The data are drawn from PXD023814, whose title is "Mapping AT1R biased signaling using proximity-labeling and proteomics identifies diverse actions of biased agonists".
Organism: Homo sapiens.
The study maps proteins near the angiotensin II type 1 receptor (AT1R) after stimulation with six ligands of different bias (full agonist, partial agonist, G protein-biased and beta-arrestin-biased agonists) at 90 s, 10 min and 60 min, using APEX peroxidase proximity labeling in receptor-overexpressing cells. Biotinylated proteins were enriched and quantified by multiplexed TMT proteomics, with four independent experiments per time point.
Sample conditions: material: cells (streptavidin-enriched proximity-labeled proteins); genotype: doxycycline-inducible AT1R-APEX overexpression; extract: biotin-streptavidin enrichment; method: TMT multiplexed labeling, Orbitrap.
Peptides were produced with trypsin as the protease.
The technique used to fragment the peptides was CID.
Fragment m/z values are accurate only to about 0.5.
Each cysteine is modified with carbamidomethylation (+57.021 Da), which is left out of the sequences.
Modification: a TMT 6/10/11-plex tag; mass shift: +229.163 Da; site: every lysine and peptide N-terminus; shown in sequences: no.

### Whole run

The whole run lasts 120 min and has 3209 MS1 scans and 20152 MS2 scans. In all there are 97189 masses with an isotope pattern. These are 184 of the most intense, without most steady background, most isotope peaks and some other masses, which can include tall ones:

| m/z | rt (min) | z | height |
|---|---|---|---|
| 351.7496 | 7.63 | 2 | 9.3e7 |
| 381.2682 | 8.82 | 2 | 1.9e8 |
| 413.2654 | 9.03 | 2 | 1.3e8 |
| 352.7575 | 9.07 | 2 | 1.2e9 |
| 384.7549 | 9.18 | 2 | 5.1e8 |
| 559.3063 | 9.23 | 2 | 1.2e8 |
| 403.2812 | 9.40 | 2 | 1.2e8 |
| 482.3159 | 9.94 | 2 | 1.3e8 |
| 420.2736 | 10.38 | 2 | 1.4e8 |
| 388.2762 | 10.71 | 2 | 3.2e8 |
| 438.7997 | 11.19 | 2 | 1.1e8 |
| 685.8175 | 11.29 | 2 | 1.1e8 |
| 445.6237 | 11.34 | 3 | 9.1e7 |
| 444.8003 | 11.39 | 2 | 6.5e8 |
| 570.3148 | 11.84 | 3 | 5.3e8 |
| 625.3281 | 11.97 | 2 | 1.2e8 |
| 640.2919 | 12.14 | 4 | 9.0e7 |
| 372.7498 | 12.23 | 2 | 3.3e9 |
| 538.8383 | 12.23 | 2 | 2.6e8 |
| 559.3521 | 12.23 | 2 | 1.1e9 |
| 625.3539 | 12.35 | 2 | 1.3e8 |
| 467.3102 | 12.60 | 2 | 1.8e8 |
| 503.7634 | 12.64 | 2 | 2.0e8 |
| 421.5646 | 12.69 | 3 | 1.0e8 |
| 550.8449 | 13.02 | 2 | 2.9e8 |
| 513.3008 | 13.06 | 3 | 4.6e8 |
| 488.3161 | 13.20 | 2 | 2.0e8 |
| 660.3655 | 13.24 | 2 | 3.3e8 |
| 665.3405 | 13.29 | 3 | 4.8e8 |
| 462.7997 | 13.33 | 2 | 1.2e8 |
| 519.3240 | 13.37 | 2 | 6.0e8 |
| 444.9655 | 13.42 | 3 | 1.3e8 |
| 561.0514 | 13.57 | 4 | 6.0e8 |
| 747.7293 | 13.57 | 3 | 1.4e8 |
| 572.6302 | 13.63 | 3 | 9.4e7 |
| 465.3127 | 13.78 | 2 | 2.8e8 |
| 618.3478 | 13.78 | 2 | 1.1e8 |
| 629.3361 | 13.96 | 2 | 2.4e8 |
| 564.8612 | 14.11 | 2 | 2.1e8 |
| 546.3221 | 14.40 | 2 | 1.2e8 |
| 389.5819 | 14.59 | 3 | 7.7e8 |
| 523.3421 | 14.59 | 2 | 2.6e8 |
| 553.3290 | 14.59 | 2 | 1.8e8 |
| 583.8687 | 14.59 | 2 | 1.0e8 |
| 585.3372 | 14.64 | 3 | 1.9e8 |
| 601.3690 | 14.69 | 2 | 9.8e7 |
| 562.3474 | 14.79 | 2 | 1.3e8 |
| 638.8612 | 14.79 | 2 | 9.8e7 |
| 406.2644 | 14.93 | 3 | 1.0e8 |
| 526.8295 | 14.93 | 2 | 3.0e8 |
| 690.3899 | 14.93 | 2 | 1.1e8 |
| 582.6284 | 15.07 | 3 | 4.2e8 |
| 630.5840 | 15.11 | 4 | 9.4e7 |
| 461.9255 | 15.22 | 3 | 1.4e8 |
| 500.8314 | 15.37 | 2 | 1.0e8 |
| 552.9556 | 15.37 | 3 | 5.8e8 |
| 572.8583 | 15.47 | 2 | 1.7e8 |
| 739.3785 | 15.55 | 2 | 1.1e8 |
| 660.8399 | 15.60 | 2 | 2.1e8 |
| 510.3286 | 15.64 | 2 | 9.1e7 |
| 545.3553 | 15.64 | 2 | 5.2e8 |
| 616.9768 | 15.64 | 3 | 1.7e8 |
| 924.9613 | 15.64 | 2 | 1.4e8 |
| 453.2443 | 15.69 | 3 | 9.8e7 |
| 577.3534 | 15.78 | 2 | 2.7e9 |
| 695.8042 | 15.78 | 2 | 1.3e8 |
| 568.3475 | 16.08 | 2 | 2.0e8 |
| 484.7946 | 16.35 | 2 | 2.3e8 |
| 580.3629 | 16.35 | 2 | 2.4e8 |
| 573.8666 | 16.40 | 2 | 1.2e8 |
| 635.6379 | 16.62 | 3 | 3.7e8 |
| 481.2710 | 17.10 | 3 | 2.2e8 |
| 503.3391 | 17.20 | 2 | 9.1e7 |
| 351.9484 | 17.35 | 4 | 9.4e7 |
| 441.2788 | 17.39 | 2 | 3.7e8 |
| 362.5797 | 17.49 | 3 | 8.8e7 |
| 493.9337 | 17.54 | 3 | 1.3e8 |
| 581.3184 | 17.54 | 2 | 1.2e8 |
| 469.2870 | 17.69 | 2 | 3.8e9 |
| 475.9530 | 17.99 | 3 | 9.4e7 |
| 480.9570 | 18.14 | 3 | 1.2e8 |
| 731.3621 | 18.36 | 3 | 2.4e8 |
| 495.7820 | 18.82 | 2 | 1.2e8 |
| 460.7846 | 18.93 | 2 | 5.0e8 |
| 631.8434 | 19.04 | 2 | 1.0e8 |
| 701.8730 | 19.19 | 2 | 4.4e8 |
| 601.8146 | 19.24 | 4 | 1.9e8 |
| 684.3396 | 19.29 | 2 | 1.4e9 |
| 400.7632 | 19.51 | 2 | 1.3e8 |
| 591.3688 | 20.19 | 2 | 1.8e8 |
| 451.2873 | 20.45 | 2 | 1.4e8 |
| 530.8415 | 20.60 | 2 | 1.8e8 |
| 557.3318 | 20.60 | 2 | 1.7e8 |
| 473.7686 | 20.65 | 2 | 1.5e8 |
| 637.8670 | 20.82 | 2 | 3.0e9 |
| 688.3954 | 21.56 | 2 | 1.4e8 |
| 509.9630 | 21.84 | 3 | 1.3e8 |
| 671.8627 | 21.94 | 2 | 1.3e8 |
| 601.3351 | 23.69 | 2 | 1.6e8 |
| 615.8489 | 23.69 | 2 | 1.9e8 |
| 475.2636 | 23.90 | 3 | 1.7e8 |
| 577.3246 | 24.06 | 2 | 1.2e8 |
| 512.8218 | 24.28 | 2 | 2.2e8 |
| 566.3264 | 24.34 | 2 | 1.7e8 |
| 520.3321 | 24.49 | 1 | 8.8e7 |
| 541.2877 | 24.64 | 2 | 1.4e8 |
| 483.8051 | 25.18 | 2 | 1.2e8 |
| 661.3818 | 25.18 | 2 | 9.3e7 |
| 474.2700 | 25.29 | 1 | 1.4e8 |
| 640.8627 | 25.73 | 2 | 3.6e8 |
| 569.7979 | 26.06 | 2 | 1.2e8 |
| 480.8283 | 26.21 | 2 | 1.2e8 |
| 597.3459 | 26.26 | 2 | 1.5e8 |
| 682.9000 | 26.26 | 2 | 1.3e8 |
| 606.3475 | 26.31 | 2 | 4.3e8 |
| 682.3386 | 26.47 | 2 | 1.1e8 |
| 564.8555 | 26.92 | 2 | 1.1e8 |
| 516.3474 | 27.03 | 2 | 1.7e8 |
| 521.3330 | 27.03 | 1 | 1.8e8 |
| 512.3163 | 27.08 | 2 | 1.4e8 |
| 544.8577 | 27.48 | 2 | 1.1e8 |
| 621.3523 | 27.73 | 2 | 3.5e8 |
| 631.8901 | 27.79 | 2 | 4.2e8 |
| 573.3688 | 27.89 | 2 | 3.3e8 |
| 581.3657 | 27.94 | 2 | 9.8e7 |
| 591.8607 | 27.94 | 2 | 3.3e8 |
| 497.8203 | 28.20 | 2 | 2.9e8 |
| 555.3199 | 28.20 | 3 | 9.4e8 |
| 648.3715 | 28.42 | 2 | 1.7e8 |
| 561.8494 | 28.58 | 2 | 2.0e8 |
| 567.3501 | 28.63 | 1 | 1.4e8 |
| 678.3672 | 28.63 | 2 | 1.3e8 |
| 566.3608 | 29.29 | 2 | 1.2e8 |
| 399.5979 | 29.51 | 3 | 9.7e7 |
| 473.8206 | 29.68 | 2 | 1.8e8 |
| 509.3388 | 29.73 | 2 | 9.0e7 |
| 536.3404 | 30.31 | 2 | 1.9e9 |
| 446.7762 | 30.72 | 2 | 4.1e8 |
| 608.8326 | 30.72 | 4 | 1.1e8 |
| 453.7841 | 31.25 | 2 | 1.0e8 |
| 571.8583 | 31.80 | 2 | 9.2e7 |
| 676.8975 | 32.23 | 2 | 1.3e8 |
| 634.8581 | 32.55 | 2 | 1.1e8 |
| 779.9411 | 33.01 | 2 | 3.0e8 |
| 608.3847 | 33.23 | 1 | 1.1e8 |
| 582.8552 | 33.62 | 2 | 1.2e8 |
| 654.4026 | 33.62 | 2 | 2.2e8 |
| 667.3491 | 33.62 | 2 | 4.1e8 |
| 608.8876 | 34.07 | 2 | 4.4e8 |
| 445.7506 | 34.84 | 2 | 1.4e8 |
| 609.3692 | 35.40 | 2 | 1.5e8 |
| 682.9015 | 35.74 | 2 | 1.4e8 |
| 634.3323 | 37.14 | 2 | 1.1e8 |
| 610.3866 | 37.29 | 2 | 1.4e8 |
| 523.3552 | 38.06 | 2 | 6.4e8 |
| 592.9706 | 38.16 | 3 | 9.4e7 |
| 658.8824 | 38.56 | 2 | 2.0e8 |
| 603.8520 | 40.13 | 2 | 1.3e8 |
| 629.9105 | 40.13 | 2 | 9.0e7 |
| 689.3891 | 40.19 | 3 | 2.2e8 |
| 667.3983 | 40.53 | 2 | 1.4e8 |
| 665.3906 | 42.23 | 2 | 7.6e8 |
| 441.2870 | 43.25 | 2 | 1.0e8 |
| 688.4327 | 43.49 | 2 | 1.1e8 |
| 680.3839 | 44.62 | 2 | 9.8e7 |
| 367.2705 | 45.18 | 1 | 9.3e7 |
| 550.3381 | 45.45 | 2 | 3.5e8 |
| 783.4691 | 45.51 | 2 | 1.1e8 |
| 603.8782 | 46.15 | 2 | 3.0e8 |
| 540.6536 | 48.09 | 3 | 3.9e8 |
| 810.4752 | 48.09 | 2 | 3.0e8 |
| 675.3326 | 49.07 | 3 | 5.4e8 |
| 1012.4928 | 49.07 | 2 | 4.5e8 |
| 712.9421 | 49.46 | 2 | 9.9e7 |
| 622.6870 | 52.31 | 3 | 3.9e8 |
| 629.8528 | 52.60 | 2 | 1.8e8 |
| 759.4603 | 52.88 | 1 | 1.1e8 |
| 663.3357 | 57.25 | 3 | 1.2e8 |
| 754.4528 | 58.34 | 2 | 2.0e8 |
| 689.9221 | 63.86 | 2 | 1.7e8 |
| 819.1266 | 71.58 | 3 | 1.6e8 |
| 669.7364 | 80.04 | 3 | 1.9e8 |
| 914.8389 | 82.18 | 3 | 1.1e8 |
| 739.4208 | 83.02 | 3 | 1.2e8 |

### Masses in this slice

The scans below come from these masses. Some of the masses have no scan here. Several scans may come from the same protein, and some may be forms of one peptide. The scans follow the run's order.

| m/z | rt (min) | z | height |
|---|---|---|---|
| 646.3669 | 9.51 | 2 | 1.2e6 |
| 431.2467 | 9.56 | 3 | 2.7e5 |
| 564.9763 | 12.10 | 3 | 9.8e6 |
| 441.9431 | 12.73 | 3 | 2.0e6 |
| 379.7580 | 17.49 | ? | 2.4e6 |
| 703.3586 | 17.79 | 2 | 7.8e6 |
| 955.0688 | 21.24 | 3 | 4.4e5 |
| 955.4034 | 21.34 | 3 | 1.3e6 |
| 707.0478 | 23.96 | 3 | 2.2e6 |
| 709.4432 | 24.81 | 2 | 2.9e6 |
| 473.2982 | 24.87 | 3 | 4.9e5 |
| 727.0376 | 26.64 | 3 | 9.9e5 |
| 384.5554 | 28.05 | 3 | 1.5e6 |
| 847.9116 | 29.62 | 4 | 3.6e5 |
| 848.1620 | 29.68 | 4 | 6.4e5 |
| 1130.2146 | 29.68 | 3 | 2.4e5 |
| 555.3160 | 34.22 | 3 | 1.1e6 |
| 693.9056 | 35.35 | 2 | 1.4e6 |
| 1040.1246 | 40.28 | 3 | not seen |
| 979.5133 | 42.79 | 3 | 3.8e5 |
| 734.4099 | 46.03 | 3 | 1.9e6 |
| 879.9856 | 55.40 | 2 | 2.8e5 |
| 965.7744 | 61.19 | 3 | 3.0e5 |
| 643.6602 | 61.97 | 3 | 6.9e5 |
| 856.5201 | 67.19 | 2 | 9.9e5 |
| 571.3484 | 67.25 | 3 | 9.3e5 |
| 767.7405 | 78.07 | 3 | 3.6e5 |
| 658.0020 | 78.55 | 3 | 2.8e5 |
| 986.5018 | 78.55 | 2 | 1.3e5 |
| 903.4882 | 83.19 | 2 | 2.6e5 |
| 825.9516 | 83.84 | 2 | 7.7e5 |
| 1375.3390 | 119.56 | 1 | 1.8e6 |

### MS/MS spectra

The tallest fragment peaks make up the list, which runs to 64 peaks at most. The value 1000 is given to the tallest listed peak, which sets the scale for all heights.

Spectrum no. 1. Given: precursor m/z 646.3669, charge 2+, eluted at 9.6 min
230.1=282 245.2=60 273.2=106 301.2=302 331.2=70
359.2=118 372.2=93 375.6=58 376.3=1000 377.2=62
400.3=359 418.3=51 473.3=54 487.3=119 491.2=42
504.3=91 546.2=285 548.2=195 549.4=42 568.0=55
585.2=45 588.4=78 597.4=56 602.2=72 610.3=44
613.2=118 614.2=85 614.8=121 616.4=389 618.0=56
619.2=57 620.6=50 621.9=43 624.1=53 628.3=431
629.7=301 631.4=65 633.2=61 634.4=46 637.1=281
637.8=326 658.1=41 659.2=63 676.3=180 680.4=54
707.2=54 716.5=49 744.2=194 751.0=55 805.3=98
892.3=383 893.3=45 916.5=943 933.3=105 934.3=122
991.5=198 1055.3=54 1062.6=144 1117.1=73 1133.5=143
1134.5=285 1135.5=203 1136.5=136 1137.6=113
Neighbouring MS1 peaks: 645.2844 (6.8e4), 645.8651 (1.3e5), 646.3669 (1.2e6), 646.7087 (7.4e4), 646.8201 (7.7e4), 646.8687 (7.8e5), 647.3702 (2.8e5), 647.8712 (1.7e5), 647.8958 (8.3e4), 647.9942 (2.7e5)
Peaks accounted for:
376.3  y1 +K
491.2  y2 +D
548.2  y3 +G
676.3  y4 +Q
805.3  y5 +E
892.3  y6 +S
991.5  y7 +V
301.2  b1 +A
400.3  b2 +V
487.3  b3 +S
616.4  b4 +E
744.2  b5 +Q
916.5  b7 +GD
359.2  y1-NH3
473.3  y2-H2O
659.2  y4-NH3
273.2  a1
372.2  a2
588.4  a4
637.8  parent-H2O^2
377.2  y1 M+1
549.4  y3 M+1
893.3  y6 M+1
Best match: AVSEQGDK - 0.99

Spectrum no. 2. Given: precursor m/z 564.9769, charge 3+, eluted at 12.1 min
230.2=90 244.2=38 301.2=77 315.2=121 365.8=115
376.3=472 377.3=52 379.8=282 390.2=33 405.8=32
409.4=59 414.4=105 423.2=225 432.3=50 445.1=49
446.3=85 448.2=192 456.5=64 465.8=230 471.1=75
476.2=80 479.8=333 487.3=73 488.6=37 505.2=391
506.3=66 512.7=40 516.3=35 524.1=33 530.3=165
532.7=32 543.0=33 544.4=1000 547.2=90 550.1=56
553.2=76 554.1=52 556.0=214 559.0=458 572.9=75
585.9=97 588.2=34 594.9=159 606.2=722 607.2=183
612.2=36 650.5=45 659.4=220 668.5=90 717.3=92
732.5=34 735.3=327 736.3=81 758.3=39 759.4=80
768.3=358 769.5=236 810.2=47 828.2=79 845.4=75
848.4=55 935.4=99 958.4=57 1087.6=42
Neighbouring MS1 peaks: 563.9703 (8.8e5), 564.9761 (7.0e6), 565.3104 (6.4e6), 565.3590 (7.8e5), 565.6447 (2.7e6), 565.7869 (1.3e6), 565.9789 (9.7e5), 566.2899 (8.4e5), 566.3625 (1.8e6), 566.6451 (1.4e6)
Peaks accounted for:
376.3  y1 +K
505.2  y2 +E
606.2  y3 +T
735.3  y4 +E
848.4  y5 +L
935.4  y6 +S
532.7  y7^2 +E
315.2  b4^2
758.3  b5 +E
379.8  b5^2
845.4  b6 +S
423.2  b6^2
958.4  b7 +L
479.8  b7^2
1087.6  b8 +E
544.4  b8^2
594.9  b9^2 +T
659.4  b10^2 +E
487.3  y2-H2O
717.3  y4-H2O
585.9  b9-H2O^2
559.0  parent-H2O^3
377.3  y1 M+1
506.3  y2 M+1
607.2  y3 M+1
736.3  y4 M+1
Best match: RGGEESLETEK - 0.99

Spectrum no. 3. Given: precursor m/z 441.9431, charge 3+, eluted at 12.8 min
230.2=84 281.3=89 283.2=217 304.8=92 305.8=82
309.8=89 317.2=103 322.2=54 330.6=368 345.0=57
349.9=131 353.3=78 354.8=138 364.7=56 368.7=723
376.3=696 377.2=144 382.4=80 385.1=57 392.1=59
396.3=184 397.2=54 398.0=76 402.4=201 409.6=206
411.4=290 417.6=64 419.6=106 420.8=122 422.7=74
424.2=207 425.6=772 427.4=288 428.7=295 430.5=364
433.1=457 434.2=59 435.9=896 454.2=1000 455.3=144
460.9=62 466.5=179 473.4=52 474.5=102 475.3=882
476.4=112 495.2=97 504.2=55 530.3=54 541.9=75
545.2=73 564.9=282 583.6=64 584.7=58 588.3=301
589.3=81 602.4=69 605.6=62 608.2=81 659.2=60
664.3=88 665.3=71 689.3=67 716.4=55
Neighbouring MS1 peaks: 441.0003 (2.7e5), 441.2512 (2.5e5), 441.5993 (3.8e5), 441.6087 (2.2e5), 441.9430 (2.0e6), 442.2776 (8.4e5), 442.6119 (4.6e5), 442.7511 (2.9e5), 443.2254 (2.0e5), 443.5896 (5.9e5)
Peaks accounted for:
376.3  y1 +K
475.3  y2 +V
588.3  y3 +I
716.4  y4 +Q
317.2  b1 +S
454.2  b2 +H
608.2  b4 +PG
304.8  b4^2
368.7  b5^2 +Q
425.6  b6^2 +I
377.2  y1 M+1
455.3  b2 M+1
476.4  y2 M+1
589.3  y3 M+1
Best match: SHPGQIVK - 0.98

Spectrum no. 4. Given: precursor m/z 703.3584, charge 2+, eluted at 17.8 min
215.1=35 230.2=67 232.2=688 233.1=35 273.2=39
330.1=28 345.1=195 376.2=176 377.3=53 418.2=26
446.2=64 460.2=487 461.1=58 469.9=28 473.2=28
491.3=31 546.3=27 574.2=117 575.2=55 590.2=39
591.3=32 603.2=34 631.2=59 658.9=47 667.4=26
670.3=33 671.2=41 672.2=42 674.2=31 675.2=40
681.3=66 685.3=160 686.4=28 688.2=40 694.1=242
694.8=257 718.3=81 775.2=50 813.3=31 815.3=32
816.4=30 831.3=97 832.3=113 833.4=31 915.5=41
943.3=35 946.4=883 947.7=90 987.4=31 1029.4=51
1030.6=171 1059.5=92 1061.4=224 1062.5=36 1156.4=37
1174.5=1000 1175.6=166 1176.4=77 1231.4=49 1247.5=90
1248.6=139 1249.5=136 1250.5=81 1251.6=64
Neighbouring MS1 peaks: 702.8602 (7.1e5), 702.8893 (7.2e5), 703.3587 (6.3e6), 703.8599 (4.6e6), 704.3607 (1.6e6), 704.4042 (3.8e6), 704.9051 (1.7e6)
Peaks accounted for:
232.2  y2 +GR
460.2  y4 +LD
688.2  y6 +LD
775.2  y7 +S
832.3  y8 +G
1061.4  y10 +TQ
345.1  b1 +D
446.2  b2 +T
574.2  b3 +Q
631.2  b4 +G
718.3  b5 +S
831.3  b6 +L
946.4  b7 +D
1059.5  b8 +L
1174.5  b9 +D
1231.4  b10 +G
215.1  y2-NH3
330.1  y3-NH3
670.3  y6-H2O
671.2  y6-NH3
815.3  y8-NH3
943.3  y9-NH3
813.3  b6-H2O
1156.4  b9-H2O
418.2  a2
546.3  a3
603.2  a4
694.1  parent-H2O^2
461.1  y4 M+1
833.4  y8 M+1
1062.5  y10 M+1
1175.6  b9 M+1
Best match: DTQGSLDLDGR - 0.99

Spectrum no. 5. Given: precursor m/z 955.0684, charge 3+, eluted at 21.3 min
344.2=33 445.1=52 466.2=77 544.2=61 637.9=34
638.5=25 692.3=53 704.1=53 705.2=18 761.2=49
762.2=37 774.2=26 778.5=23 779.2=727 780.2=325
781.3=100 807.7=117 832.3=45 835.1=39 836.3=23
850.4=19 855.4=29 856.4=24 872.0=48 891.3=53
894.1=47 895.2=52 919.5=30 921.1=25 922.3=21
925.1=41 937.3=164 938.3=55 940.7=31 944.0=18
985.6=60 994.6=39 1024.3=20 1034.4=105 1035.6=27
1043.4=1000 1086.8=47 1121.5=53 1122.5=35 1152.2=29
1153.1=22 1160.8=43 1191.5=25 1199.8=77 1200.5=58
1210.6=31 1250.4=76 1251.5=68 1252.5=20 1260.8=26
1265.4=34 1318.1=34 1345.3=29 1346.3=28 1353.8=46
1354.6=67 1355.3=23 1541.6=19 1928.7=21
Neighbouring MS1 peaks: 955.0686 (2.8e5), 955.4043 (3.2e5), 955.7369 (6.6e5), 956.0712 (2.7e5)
Peaks accounted for:
466.2  y3 +MCR
692.3  y5 +PE
779.2  y6 +S
894.1  y7 +D
1152.2  y9 +EE
807.7  y13^2
872.0  y14^2 +E
344.2  b1 +N
445.1  b2 +T
544.2  b3 +V
832.3  b5 +CQ
1121.5  b7 +CE
1250.4  b8 +E
921.1  b13^2
985.6  b14^2 +E
1043.4  b15^2 +D
1345.3  b20^2
761.2  y6-H2O
1034.4  b15-NH3^2 or b15-H2O^2
780.2  y6 M+1
1122.5  b7 M+1
1153.1  y9 M+1
1251.5  b8 M+1
Best match: NTVCQCEEGTFREEDSPEMCR - 0.99

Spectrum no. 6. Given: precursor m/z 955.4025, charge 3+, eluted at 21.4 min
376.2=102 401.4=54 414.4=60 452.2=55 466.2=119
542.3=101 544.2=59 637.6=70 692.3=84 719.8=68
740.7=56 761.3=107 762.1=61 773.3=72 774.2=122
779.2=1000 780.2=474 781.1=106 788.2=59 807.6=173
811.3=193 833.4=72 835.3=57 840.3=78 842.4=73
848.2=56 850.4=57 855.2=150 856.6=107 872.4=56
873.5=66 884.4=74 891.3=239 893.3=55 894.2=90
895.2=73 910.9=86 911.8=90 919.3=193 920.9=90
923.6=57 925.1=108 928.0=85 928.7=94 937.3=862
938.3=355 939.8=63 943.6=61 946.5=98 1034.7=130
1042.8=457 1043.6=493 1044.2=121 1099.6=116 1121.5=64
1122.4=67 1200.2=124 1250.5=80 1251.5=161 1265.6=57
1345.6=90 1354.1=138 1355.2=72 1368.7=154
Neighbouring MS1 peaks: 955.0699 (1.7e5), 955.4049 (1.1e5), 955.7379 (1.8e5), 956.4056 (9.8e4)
Peaks accounted for:
466.2  y3 +MCR
692.3  y5 +PE
779.2  y6 +S
894.2  y7 +D
807.6  y13^2
774.2  y18^3
544.2  b3 +NTV
1121.5  b7
1250.5  b8 +E
856.6  b12^2
920.9  b13^2 +E
1042.8  b15^2 +ED
761.3  y6-H2O
1251.5  y20-H2O^2
762.1  y6-H2O M+1
780.2  y6 M+1
Best match: NTVCQCEEGTFREEDSPEMCR as its M+1 isotope - 0.30 / NTVCQ(+0.98)CEEGTFREEDSPEMCR - 0.25 / N(+0.98)TVCQCEEGTFREEDSPEMCR - 0.15 / other - 0.30

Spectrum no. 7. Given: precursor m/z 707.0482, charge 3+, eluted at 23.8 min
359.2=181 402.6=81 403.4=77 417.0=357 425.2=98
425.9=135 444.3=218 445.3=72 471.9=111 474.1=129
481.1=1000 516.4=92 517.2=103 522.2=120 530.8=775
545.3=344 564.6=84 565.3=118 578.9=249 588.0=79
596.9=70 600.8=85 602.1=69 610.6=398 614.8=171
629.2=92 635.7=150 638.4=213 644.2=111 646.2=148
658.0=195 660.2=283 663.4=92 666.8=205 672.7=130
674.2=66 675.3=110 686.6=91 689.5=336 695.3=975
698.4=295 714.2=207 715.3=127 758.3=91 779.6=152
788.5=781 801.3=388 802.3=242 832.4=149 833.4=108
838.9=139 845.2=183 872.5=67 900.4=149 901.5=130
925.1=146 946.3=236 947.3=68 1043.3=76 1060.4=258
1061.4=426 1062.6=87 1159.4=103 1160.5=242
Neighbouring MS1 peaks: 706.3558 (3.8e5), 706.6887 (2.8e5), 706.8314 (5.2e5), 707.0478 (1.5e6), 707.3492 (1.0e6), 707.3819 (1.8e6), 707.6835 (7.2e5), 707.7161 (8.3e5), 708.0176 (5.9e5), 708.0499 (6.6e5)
Peaks accounted for:
714.2  y6
801.3  y7 +S
900.4  y8 +V
1060.4  y9 +C
530.8  y9^2
1159.4  y10 +V
644.2  y11^2 +Q
596.9  y16^3
444.3  b2 +TI
638.4  b4 +PP
695.3  b5 +G
832.4  b6 +H
481.1  b7^2 +Q
610.6  b9^2 +VC
660.2  b10^2 +V
1043.3  y9-NH3
417.0  y3 or b6^2
445.3  b2 M+1
Best match: TIPPGHQVCVSPTVNQR - 0.99

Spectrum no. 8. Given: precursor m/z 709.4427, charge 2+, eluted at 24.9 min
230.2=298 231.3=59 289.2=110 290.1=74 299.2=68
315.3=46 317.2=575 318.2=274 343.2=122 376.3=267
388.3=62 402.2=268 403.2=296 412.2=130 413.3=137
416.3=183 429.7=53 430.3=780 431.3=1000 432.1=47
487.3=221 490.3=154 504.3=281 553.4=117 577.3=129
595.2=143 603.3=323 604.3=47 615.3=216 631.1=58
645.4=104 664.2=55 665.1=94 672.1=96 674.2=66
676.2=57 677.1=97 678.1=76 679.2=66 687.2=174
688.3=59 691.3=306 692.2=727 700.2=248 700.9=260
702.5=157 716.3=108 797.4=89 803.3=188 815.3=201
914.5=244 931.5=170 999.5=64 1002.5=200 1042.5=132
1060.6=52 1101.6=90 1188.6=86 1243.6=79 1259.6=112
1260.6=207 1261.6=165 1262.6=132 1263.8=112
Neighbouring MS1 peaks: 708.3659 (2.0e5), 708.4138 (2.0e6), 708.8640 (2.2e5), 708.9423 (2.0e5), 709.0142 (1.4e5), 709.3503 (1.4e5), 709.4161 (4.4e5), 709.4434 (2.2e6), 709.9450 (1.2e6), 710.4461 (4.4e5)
Peaks accounted for:
376.3  y1 +K
504.3  y2 +Q
603.3  y3 +V
702.5  y4 +V
803.3  y5 +T
402.2  y5^2
931.5  y6 +Q
1002.5  y7 +A
1101.6  y8 +V
317.2  b1 +S
416.3  b2 +V
487.3  b3 +A
615.3  b4 +Q
716.3  b5 +T
815.3  b6 +V
914.5  b7 +V
1042.5  b8 +Q
797.4  b6-H2O
289.2  a1
388.3  a2
700.2  parent-H2O^2
604.3  y3 M+1
Best match: SVAQTVVQK - 0.99

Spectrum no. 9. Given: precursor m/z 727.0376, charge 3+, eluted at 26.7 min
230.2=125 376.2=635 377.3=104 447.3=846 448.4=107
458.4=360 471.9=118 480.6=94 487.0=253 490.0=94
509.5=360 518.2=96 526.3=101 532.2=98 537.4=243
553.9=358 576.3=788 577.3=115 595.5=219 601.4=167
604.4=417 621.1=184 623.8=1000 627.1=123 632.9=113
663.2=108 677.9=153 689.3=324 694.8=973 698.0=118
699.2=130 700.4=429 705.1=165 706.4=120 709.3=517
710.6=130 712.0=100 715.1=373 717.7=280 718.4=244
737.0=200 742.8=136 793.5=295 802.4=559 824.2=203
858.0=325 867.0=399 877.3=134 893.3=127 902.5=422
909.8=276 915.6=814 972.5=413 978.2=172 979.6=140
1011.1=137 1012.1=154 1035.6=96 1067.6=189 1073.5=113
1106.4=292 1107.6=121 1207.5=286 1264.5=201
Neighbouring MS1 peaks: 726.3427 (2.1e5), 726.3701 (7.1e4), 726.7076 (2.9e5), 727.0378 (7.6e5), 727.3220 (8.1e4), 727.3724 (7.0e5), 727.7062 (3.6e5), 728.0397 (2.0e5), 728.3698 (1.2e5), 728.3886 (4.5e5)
Peaks accounted for:
376.2  y1 +K
447.3  y2 +A
576.3  y3 +E
689.3  y4 +L
915.6  y6 +PE
458.4  y6^2
972.5  y7 +G
1073.5  y8 +T
537.4  y8^2
601.4  y10^2 +GA
877.3  b6
518.2  b8^2 +TG
1106.4  b9 +A
553.9  b9^2
1207.5  b10 +T
604.4  b10^2
1264.5  b11 +G
632.9  b11^2
802.4  b14^2 +PEL
867.0  b15^2 +E
902.5  b16^2 +A
623.8  b11-H2O^2
737.0  b13-H2O^2
793.5  b14-H2O^2
858.0  b15-H2O^2
893.3  b16-H2O^2
377.3  y1 M+1
448.4  y2 M+1
577.3  y3 M+1
1107.6  b9 M+1
Best match: ATEDCATGATGPELEAK - 0.99

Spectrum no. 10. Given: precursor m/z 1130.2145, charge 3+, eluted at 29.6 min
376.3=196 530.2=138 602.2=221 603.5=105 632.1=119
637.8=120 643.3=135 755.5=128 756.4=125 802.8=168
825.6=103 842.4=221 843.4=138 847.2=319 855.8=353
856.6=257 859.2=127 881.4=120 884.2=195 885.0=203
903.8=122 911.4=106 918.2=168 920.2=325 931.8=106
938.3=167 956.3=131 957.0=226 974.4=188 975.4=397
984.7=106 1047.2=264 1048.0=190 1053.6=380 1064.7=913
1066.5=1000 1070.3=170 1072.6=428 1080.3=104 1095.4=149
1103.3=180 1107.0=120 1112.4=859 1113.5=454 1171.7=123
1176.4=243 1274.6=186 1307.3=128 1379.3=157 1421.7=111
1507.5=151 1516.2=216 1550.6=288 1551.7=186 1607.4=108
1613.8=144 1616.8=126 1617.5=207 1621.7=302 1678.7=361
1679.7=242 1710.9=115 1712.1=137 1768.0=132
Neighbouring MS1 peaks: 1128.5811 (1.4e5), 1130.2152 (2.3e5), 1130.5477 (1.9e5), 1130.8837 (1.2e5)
Peaks accounted for:
376.3  y1 +K
602.2  y3 +PE
1274.6  y9
637.8  y9^2
1613.8  y12 +PLE
1710.9  y13 +P
855.8  y13^2
1768.0  y14 +G
920.2  y15^2 +A
1107.0  y18^2 +MNE
1171.7  y19^2 +E
1379.3  y23^2
1516.2  y26^2 +GSE
632.1  b4
847.2  b6 +SQ
918.2  b7 +A
1176.4  b9 +EE
1421.7  b11 +MN
1550.6  b12 +E
1621.7  b13 +A
1678.7  b14 +G
1072.6  y7-NH3
975.4  y16-H2O^2
842.4  y5-NH3 or y21-H2O^3
885.0  y14^2 or y22-H2O^3
984.7  y16^2 or b17-H2O^2
1307.3  b10 or b23-H2O^2
1551.7  b12 M+1
1679.7  b14 M+1
1712.1  y13 M+1
Best match: EGSESQAEEMNEAGPPLEANTETRPEK - 0.99

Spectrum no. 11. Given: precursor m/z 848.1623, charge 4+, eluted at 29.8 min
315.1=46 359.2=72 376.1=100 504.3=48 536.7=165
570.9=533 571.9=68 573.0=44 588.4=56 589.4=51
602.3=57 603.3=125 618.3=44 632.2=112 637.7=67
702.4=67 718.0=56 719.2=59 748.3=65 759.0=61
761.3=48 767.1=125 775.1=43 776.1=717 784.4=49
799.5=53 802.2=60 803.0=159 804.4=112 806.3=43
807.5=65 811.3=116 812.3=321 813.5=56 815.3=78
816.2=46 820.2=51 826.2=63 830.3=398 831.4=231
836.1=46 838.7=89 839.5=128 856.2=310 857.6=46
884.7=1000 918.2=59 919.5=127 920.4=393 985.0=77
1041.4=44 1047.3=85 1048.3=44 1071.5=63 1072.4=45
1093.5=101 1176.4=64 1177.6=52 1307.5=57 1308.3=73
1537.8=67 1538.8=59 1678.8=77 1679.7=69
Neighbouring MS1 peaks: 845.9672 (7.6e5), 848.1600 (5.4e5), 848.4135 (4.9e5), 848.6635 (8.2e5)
Peaks accounted for:
376.1  y1 +K
759.0  y11^2
807.5  y12^2 +P
856.2  y13^2 +P
570.9  y13^3
884.7  y14^2 +G
920.4  y15^2 +A
1041.4  y17^2 +NE
632.2  b4
719.2  b5 +S
918.2  b7 +QA
1047.3  b8 +E
1176.4  b9 +E
1307.5  b10 +M
811.3  b13^2 +NEA
1678.8  b14 +G
839.5  b14^2
1093.5  b19^2
1071.5  y7-H2O
830.3  b6-NH3
802.2  b13-H2O^2
831.4  b6-NH3 M+1
1048.3  b8 M+1
1177.6  b9 M+1
1679.7  b14 M+1
Best match: EGSESQAEEMNEAGPPLEANTETRPEK as its M+1 isotope - 0.99

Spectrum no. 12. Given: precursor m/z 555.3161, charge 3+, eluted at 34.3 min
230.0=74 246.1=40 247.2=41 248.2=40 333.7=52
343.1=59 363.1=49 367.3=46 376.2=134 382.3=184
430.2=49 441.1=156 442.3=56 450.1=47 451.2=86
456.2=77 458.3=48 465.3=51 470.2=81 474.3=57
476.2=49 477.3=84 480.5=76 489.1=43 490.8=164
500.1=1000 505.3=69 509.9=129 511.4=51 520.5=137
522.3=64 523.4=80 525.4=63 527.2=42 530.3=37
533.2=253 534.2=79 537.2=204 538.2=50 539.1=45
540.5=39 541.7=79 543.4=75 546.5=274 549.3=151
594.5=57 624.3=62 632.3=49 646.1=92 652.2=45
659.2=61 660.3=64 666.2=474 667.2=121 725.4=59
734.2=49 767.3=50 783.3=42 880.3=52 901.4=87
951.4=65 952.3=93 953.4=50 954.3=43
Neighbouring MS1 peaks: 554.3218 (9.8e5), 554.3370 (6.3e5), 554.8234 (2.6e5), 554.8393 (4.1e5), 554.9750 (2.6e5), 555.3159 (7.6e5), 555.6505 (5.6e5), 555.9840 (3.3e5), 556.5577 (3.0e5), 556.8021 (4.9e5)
Peaks accounted for:
363.1  y3 +STR
476.2  y4 +L
533.2  y5 +G
646.1  y6 +L
901.4  y9 +PSA
451.2  y9^2
500.1  y10^2 +P
367.3  b1 +H
537.2  b3 +LG
666.2  b4 +E
382.3  b5^2 +P
474.3  b7^2 +PS
509.9  b8^2 +A
490.8  y10-H2O^2
549.3  parent-H2O^3
534.2  y5 M+1
538.2  b3 M+1
667.2  b4 M+1
Best match: HLGEPPSALGLSTR - 0.99

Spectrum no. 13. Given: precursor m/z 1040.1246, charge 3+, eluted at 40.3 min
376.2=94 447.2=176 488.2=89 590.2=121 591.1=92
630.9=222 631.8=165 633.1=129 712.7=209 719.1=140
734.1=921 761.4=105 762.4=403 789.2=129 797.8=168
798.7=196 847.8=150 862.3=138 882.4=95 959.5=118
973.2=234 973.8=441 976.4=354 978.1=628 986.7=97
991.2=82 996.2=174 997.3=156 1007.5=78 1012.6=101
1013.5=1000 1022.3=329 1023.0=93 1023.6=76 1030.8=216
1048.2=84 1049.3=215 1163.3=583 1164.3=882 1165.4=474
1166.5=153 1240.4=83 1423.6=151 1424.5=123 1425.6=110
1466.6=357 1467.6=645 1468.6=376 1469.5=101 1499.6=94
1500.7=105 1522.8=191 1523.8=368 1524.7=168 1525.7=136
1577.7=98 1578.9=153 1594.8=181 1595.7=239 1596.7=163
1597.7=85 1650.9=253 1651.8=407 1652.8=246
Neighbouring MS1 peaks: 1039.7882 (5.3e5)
Peaks accounted for:
590.2  y5
882.4  y7 +YE
1240.4  y10 +DEN
1466.6  y12 +PE
734.1  y12^2
1594.8  y13 +Q
797.8  y13^2
847.8  y14^2 +V
862.3  b6
1163.3  b9 +DAD
1423.6  b11 +PY
1522.8  b12 +V
1650.9  b13 +Q
959.5  b7-H2O
996.2  y8 or b16^2
1424.5  b11 M+1
Best match: GDMVTEDADPYVQPEDENYENDSVR as its M+2 isotope - 0.85 / other - 0.15

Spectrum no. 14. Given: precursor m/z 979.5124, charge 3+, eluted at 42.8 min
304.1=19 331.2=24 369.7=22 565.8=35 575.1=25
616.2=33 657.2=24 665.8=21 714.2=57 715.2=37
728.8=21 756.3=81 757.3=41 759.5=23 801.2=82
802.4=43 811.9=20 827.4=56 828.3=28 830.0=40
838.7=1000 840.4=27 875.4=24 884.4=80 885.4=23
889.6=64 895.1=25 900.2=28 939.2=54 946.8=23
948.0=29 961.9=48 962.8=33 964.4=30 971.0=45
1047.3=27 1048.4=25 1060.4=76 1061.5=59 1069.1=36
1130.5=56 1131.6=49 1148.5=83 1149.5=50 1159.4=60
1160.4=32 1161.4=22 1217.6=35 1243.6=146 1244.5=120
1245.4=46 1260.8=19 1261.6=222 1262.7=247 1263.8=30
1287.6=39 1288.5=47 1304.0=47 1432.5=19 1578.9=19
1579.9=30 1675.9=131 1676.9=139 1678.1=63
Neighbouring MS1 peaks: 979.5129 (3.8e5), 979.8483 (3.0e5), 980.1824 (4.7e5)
Relative to scan 7, the neutral mass is about 817.39 Da heavier. Recurring here: scan 7's y6, y7, y9 and y10. Moved by the same mass: scan 7's b2 to 1261.6 (b10 here).
Peaks accounted for:
714.2  y6
801.2  y7 +S
1060.4  y9 +CV
1159.4  y10 +V
1287.6  y11 +Q
1675.9  y15
838.7  y15^2
895.1  y16^2 +I
331.2  b1 +T
657.2  b4 +PQT
756.3  b5 +V
827.4  b6 +A
884.4  b7 +G
1148.5  b9 +YT
1261.6  b10 +I
1130.5  b9-H2O
1243.6  b10-H2O
757.3  b5 M+1
828.3  b6 M+1
885.4  b7 M+1
1061.5  y9 M+1
1131.6  b9-H2O M+1
1149.5  b9 M+1
1244.5  b10-H2O M+1
1676.9  y15 M+1
Best match: TPQTVAGYTIPPGHQVCVSPTVNQR - 0.99

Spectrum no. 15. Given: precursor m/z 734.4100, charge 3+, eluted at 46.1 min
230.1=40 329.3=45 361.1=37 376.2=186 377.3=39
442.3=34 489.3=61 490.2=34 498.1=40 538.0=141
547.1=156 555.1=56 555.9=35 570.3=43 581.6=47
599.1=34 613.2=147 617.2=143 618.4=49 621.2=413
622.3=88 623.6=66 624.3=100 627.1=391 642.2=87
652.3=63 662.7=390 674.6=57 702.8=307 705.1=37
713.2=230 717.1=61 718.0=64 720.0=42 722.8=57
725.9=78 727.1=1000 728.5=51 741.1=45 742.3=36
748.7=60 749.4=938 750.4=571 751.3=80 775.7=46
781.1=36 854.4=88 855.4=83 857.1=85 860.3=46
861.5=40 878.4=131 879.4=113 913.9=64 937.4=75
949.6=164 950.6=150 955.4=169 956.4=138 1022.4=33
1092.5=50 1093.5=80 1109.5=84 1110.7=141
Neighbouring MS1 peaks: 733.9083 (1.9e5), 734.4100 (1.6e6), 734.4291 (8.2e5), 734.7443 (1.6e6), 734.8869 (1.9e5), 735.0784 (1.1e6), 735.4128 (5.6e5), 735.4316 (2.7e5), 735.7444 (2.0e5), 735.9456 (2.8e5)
Peaks accounted for:
376.2  y1 +K
489.3  y2 +I
652.3  y3 +Y
749.4  y4 +P
878.4  y5 +E
949.6  y6 +A
1109.5  y7 +C
555.1  y7^2
624.3  y8^2 +H
329.3  b1 +V
442.3  b2 +L
570.3  b3 +Q
854.4  b6 +GNI
955.4  b7 +T
547.1  b8^2 +H
627.1  b9^2 +C
662.7  b10^2 +A
727.1  b11^2 +E
857.1  b13^2 +PY
860.3  y5-H2O
538.0  b8-H2O^2
377.3  y1 M+1
750.4  y4 M+1
Best match: VLQGNITHCAEPYIK - 0.99

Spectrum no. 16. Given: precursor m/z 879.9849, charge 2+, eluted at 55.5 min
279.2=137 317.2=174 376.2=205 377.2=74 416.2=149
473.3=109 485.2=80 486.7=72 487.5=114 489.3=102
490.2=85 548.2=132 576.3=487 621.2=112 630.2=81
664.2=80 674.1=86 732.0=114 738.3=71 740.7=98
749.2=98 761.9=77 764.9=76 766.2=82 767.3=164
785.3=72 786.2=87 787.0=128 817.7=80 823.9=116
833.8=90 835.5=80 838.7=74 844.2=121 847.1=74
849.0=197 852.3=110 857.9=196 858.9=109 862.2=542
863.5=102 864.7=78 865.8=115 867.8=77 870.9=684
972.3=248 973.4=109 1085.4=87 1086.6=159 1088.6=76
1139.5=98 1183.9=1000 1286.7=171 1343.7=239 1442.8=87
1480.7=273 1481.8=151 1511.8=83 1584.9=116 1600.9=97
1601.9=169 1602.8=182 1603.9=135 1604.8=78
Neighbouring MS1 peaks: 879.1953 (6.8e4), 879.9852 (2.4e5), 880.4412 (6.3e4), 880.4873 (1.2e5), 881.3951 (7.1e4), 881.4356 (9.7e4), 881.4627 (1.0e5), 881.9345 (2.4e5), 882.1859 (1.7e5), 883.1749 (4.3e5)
Peaks accounted for:
1086.6  y10
1183.9  y11 +P
1343.7  y12 +C
1442.8  y13 +V
317.2  b1 +S
416.2  b2 +V
576.3  b3 +C
1584.9  b13
548.2  a3
870.9  parent-H2O^2
Best match: SVCPPTTLTGVLER - 0.99

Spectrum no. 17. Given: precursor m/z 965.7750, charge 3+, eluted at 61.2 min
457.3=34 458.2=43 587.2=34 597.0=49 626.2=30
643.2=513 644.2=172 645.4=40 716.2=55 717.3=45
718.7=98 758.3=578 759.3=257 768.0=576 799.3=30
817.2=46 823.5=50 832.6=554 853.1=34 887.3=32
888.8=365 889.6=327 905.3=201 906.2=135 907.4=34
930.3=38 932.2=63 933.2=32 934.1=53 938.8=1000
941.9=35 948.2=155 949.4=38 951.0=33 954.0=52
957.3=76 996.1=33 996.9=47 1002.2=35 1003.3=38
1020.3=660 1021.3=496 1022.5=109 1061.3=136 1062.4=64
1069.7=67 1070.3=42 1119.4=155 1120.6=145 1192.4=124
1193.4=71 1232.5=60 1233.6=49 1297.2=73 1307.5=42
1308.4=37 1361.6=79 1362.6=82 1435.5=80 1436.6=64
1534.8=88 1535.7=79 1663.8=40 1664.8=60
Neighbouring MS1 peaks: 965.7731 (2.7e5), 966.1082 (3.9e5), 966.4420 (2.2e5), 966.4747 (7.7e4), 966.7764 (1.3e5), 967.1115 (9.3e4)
Peaks accounted for:
643.2  y5
758.3  y6 +D
905.3  y7 +F
1020.3  y8 +D
1119.4  y9 +V
1232.5  y10 +L
1361.6  y11 +E
458.2  b2 +EV
587.2  b3 +E
716.2  b4 +E
817.2  b5 +T
932.2  b6 +D
1061.3  b7 +E
1192.4  b8 +M
1307.5  b9 +D
1435.5  b10 +Q
718.7  b10^2
1534.8  b11 +V
768.0  b11^2
832.6  b12^2 +E
888.8  b13^2 +L
938.8  b14^2 +V
996.1  b15^2 +D
626.2  y5-NH3
887.3  y7-H2O
1002.2  y8-H2O
1003.3  y8-NH3
799.3  b5-H2O
644.2  y5 M+1
759.3  y6 M+1
906.2  y7 M+1
933.2  b6 M+1
1021.3  y8 M+1
1062.4  b7 M+1
1193.4  b8 M+1
1233.6  y10 M+1
1308.4  b9 M+1
1362.6  y11 M+1
1436.6  b10 M+1
1535.7  b11 M+1
Best match: EVEETDEMDQVELVDFDPNQER - 0.99

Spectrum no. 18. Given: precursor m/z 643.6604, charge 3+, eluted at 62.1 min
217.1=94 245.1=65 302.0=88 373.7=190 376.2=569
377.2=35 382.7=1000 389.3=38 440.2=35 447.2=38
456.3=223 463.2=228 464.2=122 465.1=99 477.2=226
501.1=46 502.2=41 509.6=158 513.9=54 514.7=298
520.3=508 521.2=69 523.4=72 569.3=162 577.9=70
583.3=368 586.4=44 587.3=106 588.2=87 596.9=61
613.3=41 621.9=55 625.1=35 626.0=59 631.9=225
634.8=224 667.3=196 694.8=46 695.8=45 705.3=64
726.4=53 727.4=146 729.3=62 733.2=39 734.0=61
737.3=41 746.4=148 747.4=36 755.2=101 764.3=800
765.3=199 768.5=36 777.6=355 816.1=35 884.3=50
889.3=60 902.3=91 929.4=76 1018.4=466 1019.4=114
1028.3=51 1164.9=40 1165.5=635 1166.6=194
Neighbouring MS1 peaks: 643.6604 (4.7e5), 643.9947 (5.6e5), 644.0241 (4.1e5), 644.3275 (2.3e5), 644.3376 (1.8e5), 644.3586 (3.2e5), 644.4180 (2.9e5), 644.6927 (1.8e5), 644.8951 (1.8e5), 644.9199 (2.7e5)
Peaks accounted for:
376.2  y1 +K
463.2  y2 +S
520.3  y3 +G
667.3  y4 +F
764.3  y5 +P
382.7  y5^2
456.3  y6^2 +F
440.2  b2 +PL
569.3  b3 +E
729.3  b4 +C
889.3  b5 +C
1018.4  b6 +E
509.6  b6^2
1165.5  b7 +F
583.3  b7^2
631.9  b8^2 +P
705.3  b9^2 +F
734.0  b10^2 +G
777.6  b11^2 +S
746.4  y5-H2O
447.2  y6-H2O^2
377.2  y1 M+1
521.2  y3 M+1
765.3  y5 M+1
1019.4  b6 M+1
1166.6  b7 M+1
Best match: PLECCEFPFGSK - 0.99

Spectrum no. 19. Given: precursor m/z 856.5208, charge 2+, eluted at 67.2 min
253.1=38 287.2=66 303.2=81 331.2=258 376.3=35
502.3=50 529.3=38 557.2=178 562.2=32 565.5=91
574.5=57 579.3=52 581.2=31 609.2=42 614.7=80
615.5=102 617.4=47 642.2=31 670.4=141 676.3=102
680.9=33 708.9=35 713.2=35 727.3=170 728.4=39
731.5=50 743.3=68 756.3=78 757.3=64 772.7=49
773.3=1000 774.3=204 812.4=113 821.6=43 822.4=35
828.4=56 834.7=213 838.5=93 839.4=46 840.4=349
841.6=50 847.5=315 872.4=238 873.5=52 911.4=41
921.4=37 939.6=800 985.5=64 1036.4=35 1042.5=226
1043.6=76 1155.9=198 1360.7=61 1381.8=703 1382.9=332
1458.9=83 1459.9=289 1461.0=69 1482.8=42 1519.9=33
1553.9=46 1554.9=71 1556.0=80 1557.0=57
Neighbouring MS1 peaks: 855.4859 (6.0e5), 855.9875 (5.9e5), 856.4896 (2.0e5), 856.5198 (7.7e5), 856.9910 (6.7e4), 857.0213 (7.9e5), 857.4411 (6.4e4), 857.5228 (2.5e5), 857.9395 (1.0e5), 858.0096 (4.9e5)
Peaks accounted for:
579.3  y5
676.3  y6 +P
773.3  y7 +P
872.4  y8 +V
985.5  y9 +I
1042.5  y10 +G
1155.9  y11 +L
1381.8  y13 +PE
331.2  b1 +T
557.2  b3 +PE
670.4  b4 +L
727.3  b5 +G
840.4  b6 +I
939.6  b7 +V
1036.4  b8 +P
562.2  y5-NH3
756.3  y7-NH3
921.4  b7-H2O
1519.9  b13-H2O
303.2  a1
529.3  a3
642.2  a4
812.4  a6
911.4  a7
847.5  parent-H2O^2
728.4  b5 M+1
774.3  y7 M+1
873.5  y8 M+1
1043.6  y10 M+1
1382.9  y13 M+1
Best match: TPELGIVPPPPIPR - 0.99

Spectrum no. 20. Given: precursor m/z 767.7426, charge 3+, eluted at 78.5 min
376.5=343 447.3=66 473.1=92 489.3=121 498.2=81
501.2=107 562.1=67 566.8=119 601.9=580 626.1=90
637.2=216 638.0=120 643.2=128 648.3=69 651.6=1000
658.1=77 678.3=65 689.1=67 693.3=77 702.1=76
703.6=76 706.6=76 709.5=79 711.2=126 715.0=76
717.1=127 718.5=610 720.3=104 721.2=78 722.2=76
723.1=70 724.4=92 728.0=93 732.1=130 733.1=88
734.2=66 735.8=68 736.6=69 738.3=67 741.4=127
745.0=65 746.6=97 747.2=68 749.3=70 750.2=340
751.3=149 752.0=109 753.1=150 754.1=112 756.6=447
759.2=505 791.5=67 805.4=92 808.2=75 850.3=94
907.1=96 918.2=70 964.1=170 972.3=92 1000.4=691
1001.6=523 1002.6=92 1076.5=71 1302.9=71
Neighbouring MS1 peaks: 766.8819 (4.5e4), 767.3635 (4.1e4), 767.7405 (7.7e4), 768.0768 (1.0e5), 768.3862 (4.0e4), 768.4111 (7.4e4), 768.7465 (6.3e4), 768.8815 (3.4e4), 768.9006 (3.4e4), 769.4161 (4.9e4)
Peaks accounted for:
376.5  y1 +K
489.3  y2 +L
717.1  y4 +DI
1000.4  y6 +PW
791.5  y11^2
720.3  b4
601.9  b8^2
651.6  b9^2 +V
850.3  b12^2 +PWD
907.1  b13^2 +I
1001.6  y6 M+1
Best match: VEFDNHCAVPWDILK - 0.95

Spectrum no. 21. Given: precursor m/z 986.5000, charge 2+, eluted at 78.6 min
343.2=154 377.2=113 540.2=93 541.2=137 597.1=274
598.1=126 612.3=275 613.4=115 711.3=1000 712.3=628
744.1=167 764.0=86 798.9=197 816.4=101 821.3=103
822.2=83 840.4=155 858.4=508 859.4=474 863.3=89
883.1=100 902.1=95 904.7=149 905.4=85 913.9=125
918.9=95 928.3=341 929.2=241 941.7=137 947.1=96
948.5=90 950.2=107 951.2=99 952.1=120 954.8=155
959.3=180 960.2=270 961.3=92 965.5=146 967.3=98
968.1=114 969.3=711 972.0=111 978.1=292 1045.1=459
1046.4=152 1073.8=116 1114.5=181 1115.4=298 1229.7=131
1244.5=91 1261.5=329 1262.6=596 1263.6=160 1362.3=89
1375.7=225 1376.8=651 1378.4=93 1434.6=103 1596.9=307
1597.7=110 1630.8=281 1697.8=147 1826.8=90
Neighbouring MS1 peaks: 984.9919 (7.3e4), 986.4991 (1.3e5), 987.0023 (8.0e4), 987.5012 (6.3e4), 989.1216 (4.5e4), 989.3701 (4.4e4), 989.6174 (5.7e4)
Peaks accounted for:
377.2  y3 +TEQ
540.2  y4 +Y
597.1  y5 +G
744.1  y6 +F
928.3  y8 +PS
1114.5  y10 +EG
1261.5  y11 +F
343.2  b1 +L
541.2  b3 +PT
612.3  b4 +A
711.3  b5 +V
858.4  b6 +F
1375.7  b11
967.3  y9-H2O
1244.5  y11-NH3
840.4  b6-H2O
598.1  y5 M+1
613.4  b4 M+1
929.2  y8 M+1
Best match: LPTAVFEGPSFGYTEQ - 0.99

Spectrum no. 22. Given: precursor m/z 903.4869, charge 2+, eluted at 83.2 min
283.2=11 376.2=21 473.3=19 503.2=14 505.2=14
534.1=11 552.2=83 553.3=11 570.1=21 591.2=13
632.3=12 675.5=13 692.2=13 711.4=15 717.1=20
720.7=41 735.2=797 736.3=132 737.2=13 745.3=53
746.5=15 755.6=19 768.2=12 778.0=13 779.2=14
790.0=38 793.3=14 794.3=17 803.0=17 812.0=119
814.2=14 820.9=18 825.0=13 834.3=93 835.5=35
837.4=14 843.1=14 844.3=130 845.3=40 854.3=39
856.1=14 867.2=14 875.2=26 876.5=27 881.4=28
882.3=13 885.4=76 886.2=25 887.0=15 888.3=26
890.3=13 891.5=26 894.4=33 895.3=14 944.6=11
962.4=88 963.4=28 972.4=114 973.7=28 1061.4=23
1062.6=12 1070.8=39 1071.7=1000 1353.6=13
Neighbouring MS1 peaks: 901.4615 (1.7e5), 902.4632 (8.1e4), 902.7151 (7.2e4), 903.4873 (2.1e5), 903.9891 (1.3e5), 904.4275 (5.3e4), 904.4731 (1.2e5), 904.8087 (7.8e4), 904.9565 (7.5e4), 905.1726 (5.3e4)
Peaks accounted for:
735.2  y7
834.3  y8 +V
962.4  y9 +Q
1061.4  y10 +V
745.3  b4
844.3  b5 +V
972.4  b6 +Q
1071.7  b7 +V
894.4  parent-H2O^2
736.3  y7 M+1
746.5  b4 M+1
835.5  y8 M+1
845.3  b5 M+1
963.4  y9 M+1
Best match: CIELVQVPGQSSIF - 0.99

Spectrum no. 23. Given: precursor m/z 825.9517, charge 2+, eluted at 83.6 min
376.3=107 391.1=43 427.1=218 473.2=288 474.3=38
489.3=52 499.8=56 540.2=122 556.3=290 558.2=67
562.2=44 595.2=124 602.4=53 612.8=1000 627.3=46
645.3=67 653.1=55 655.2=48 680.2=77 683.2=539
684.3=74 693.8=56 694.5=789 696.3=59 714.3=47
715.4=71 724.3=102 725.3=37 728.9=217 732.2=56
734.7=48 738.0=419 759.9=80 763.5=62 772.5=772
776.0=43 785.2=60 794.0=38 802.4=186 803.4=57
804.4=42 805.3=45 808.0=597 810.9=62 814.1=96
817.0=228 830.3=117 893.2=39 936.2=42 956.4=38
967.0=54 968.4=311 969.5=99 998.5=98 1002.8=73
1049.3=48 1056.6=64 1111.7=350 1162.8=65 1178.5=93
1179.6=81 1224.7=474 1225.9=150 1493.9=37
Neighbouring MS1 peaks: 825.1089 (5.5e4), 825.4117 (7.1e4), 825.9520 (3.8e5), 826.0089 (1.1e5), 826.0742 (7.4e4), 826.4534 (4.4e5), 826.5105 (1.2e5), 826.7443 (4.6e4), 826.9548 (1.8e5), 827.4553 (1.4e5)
Peaks accounted for:
427.1  y4
540.2  y5 +I
724.3  y7 +AL
968.4  y9 +FP
1178.5  y11 +PI
473.2  b2 +NE
683.2  b4 +PI
830.3  b5 +F
998.5  b7 +PA
1111.7  b8 +L
1224.7  b9 +I
802.4  a5
817.0  parent-H2O^2
474.3  b2 M+1
684.3  b4 M+1
725.3  y7 M+1
969.5  y9 M+1
1179.6  y11 M+1
1225.9  b9 M+1
Best match: NEPIFPALIYSSA - 0.99

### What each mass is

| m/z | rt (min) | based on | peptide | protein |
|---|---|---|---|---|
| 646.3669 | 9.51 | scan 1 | AVSEQGDK | ATP1A1 |
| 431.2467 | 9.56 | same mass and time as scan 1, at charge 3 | AVSEQGDK | ATP1A1 |
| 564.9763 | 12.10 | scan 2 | RGGEESLETEK | PALM3 |
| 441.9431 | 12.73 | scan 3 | SHPGQIVK | DNAJA1 |
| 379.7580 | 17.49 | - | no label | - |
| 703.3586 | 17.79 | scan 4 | DTQGSLDLDGR | DOCK11 |
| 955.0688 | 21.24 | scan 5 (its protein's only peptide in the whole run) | NTVCQCEEGTFREEDSPEMCR | TNFRSF10B (rests on one peptide) |
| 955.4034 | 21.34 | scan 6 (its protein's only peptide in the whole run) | NTVCQCEEGTFREEDSPEMCR as its M+1 isotope (only a guess) | TNFRSF10B, if the peptide is right (rests on one peptide) |
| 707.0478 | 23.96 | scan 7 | TIPPGHQVCVSPTVNQR | CYP51A1 |
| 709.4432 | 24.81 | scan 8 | SVAQTVVQK | PKP2 |
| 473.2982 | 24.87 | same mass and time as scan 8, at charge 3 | SVAQTVVQK | PKP2 |
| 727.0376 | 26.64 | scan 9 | ATEDCATGATGPELEAK | PALM3 |
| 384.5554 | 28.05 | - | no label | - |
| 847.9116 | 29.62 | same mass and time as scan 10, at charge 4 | EGSESQAEEMNEAGPPLEANTETRPEK | PALM3 |
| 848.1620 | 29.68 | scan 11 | EGSESQAEEMNEAGPPLEANTETRPEK as its M+1 isotope | PALM3 |
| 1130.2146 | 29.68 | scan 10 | EGSESQAEEMNEAGPPLEANTETRPEK | PALM3 |
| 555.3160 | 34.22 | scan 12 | HLGEPPSALGLSTR | TMEM94 |
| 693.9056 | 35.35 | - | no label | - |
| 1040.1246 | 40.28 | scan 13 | GDMVTEDADPYVQPEDENYENDSVR as its M+2 isotope | DTNA |
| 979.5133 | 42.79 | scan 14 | TPQTVAGYTIPPGHQVCVSPTVNQR | CYP51A1 |
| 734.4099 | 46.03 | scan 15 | VLQGNITHCAEPYIK | DOCK11 |
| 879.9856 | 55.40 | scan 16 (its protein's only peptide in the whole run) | SVCPPTTLTGVLER | NFX1 (rests on one peptide) |
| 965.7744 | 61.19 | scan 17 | EVEETDEMDQVELVDFDPNQER | DNAJA1 |
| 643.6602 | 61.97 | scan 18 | PLECCEFPFGSK | SMAD1 (or a close relative) |
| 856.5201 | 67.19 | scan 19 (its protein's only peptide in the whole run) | TPELGIVPPPPIPR | DENND1A (rests on one peptide) |
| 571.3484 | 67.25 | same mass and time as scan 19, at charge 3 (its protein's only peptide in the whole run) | TPELGIVPPPPIPR | DENND1A (rests on one peptide) |
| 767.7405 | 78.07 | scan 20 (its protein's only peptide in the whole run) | VEFDNHCAVPWDILK | LRRC8B (rests on one peptide) |
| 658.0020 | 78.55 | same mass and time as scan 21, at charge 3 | LPTAVFEGPSFGYTEQ | DTNA |
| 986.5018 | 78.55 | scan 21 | LPTAVFEGPSFGYTEQ | DTNA |
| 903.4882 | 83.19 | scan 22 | CIELVQVPGQSSIF | TMEM94 |
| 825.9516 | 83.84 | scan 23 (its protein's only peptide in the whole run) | NEPIFPALIYSSA | PSEN2 (rests on one peptide) |
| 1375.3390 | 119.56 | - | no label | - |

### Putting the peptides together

- Scans 2, 9, 10 and 11: 3 peptides of Paralemmin-3 (PALM3, A6NDB9). These scans cover residues 227-243, 520-530 and 546-572 of its 673 residues.
- Scans 3 and 17: 2 peptides of DnaJ homolog subfamily A member 1 (DNAJA1, P31689). These scans cover residues 289-296 and 351-372 of its 397 residues.
- Scans 4 and 15: 2 peptides of Dedicator of cytokinesis protein 11 (DOCK11, Q5JSL3). These scans cover residues 484-498 and 537-547 of its 2073 residues.
- Scans 7 and 14: 2 peptides of Lanosterol 14-alpha demethylase (CYP51A1, Q16850). These scans cover residues 392-416 of its 509 residues.
- Scans 12 and 22: 2 peptides of Transmembrane protein 94 (TMEM94, Q12767). These scans cover residues 7-20 and 766-779 of its 1356 residues.
- Scans 13 and 21: 2 peptides of Dystrobrevin alpha (DTNA, Q9Y4J8). These scans cover residues 177-192 and 692-716 of its 743 residues.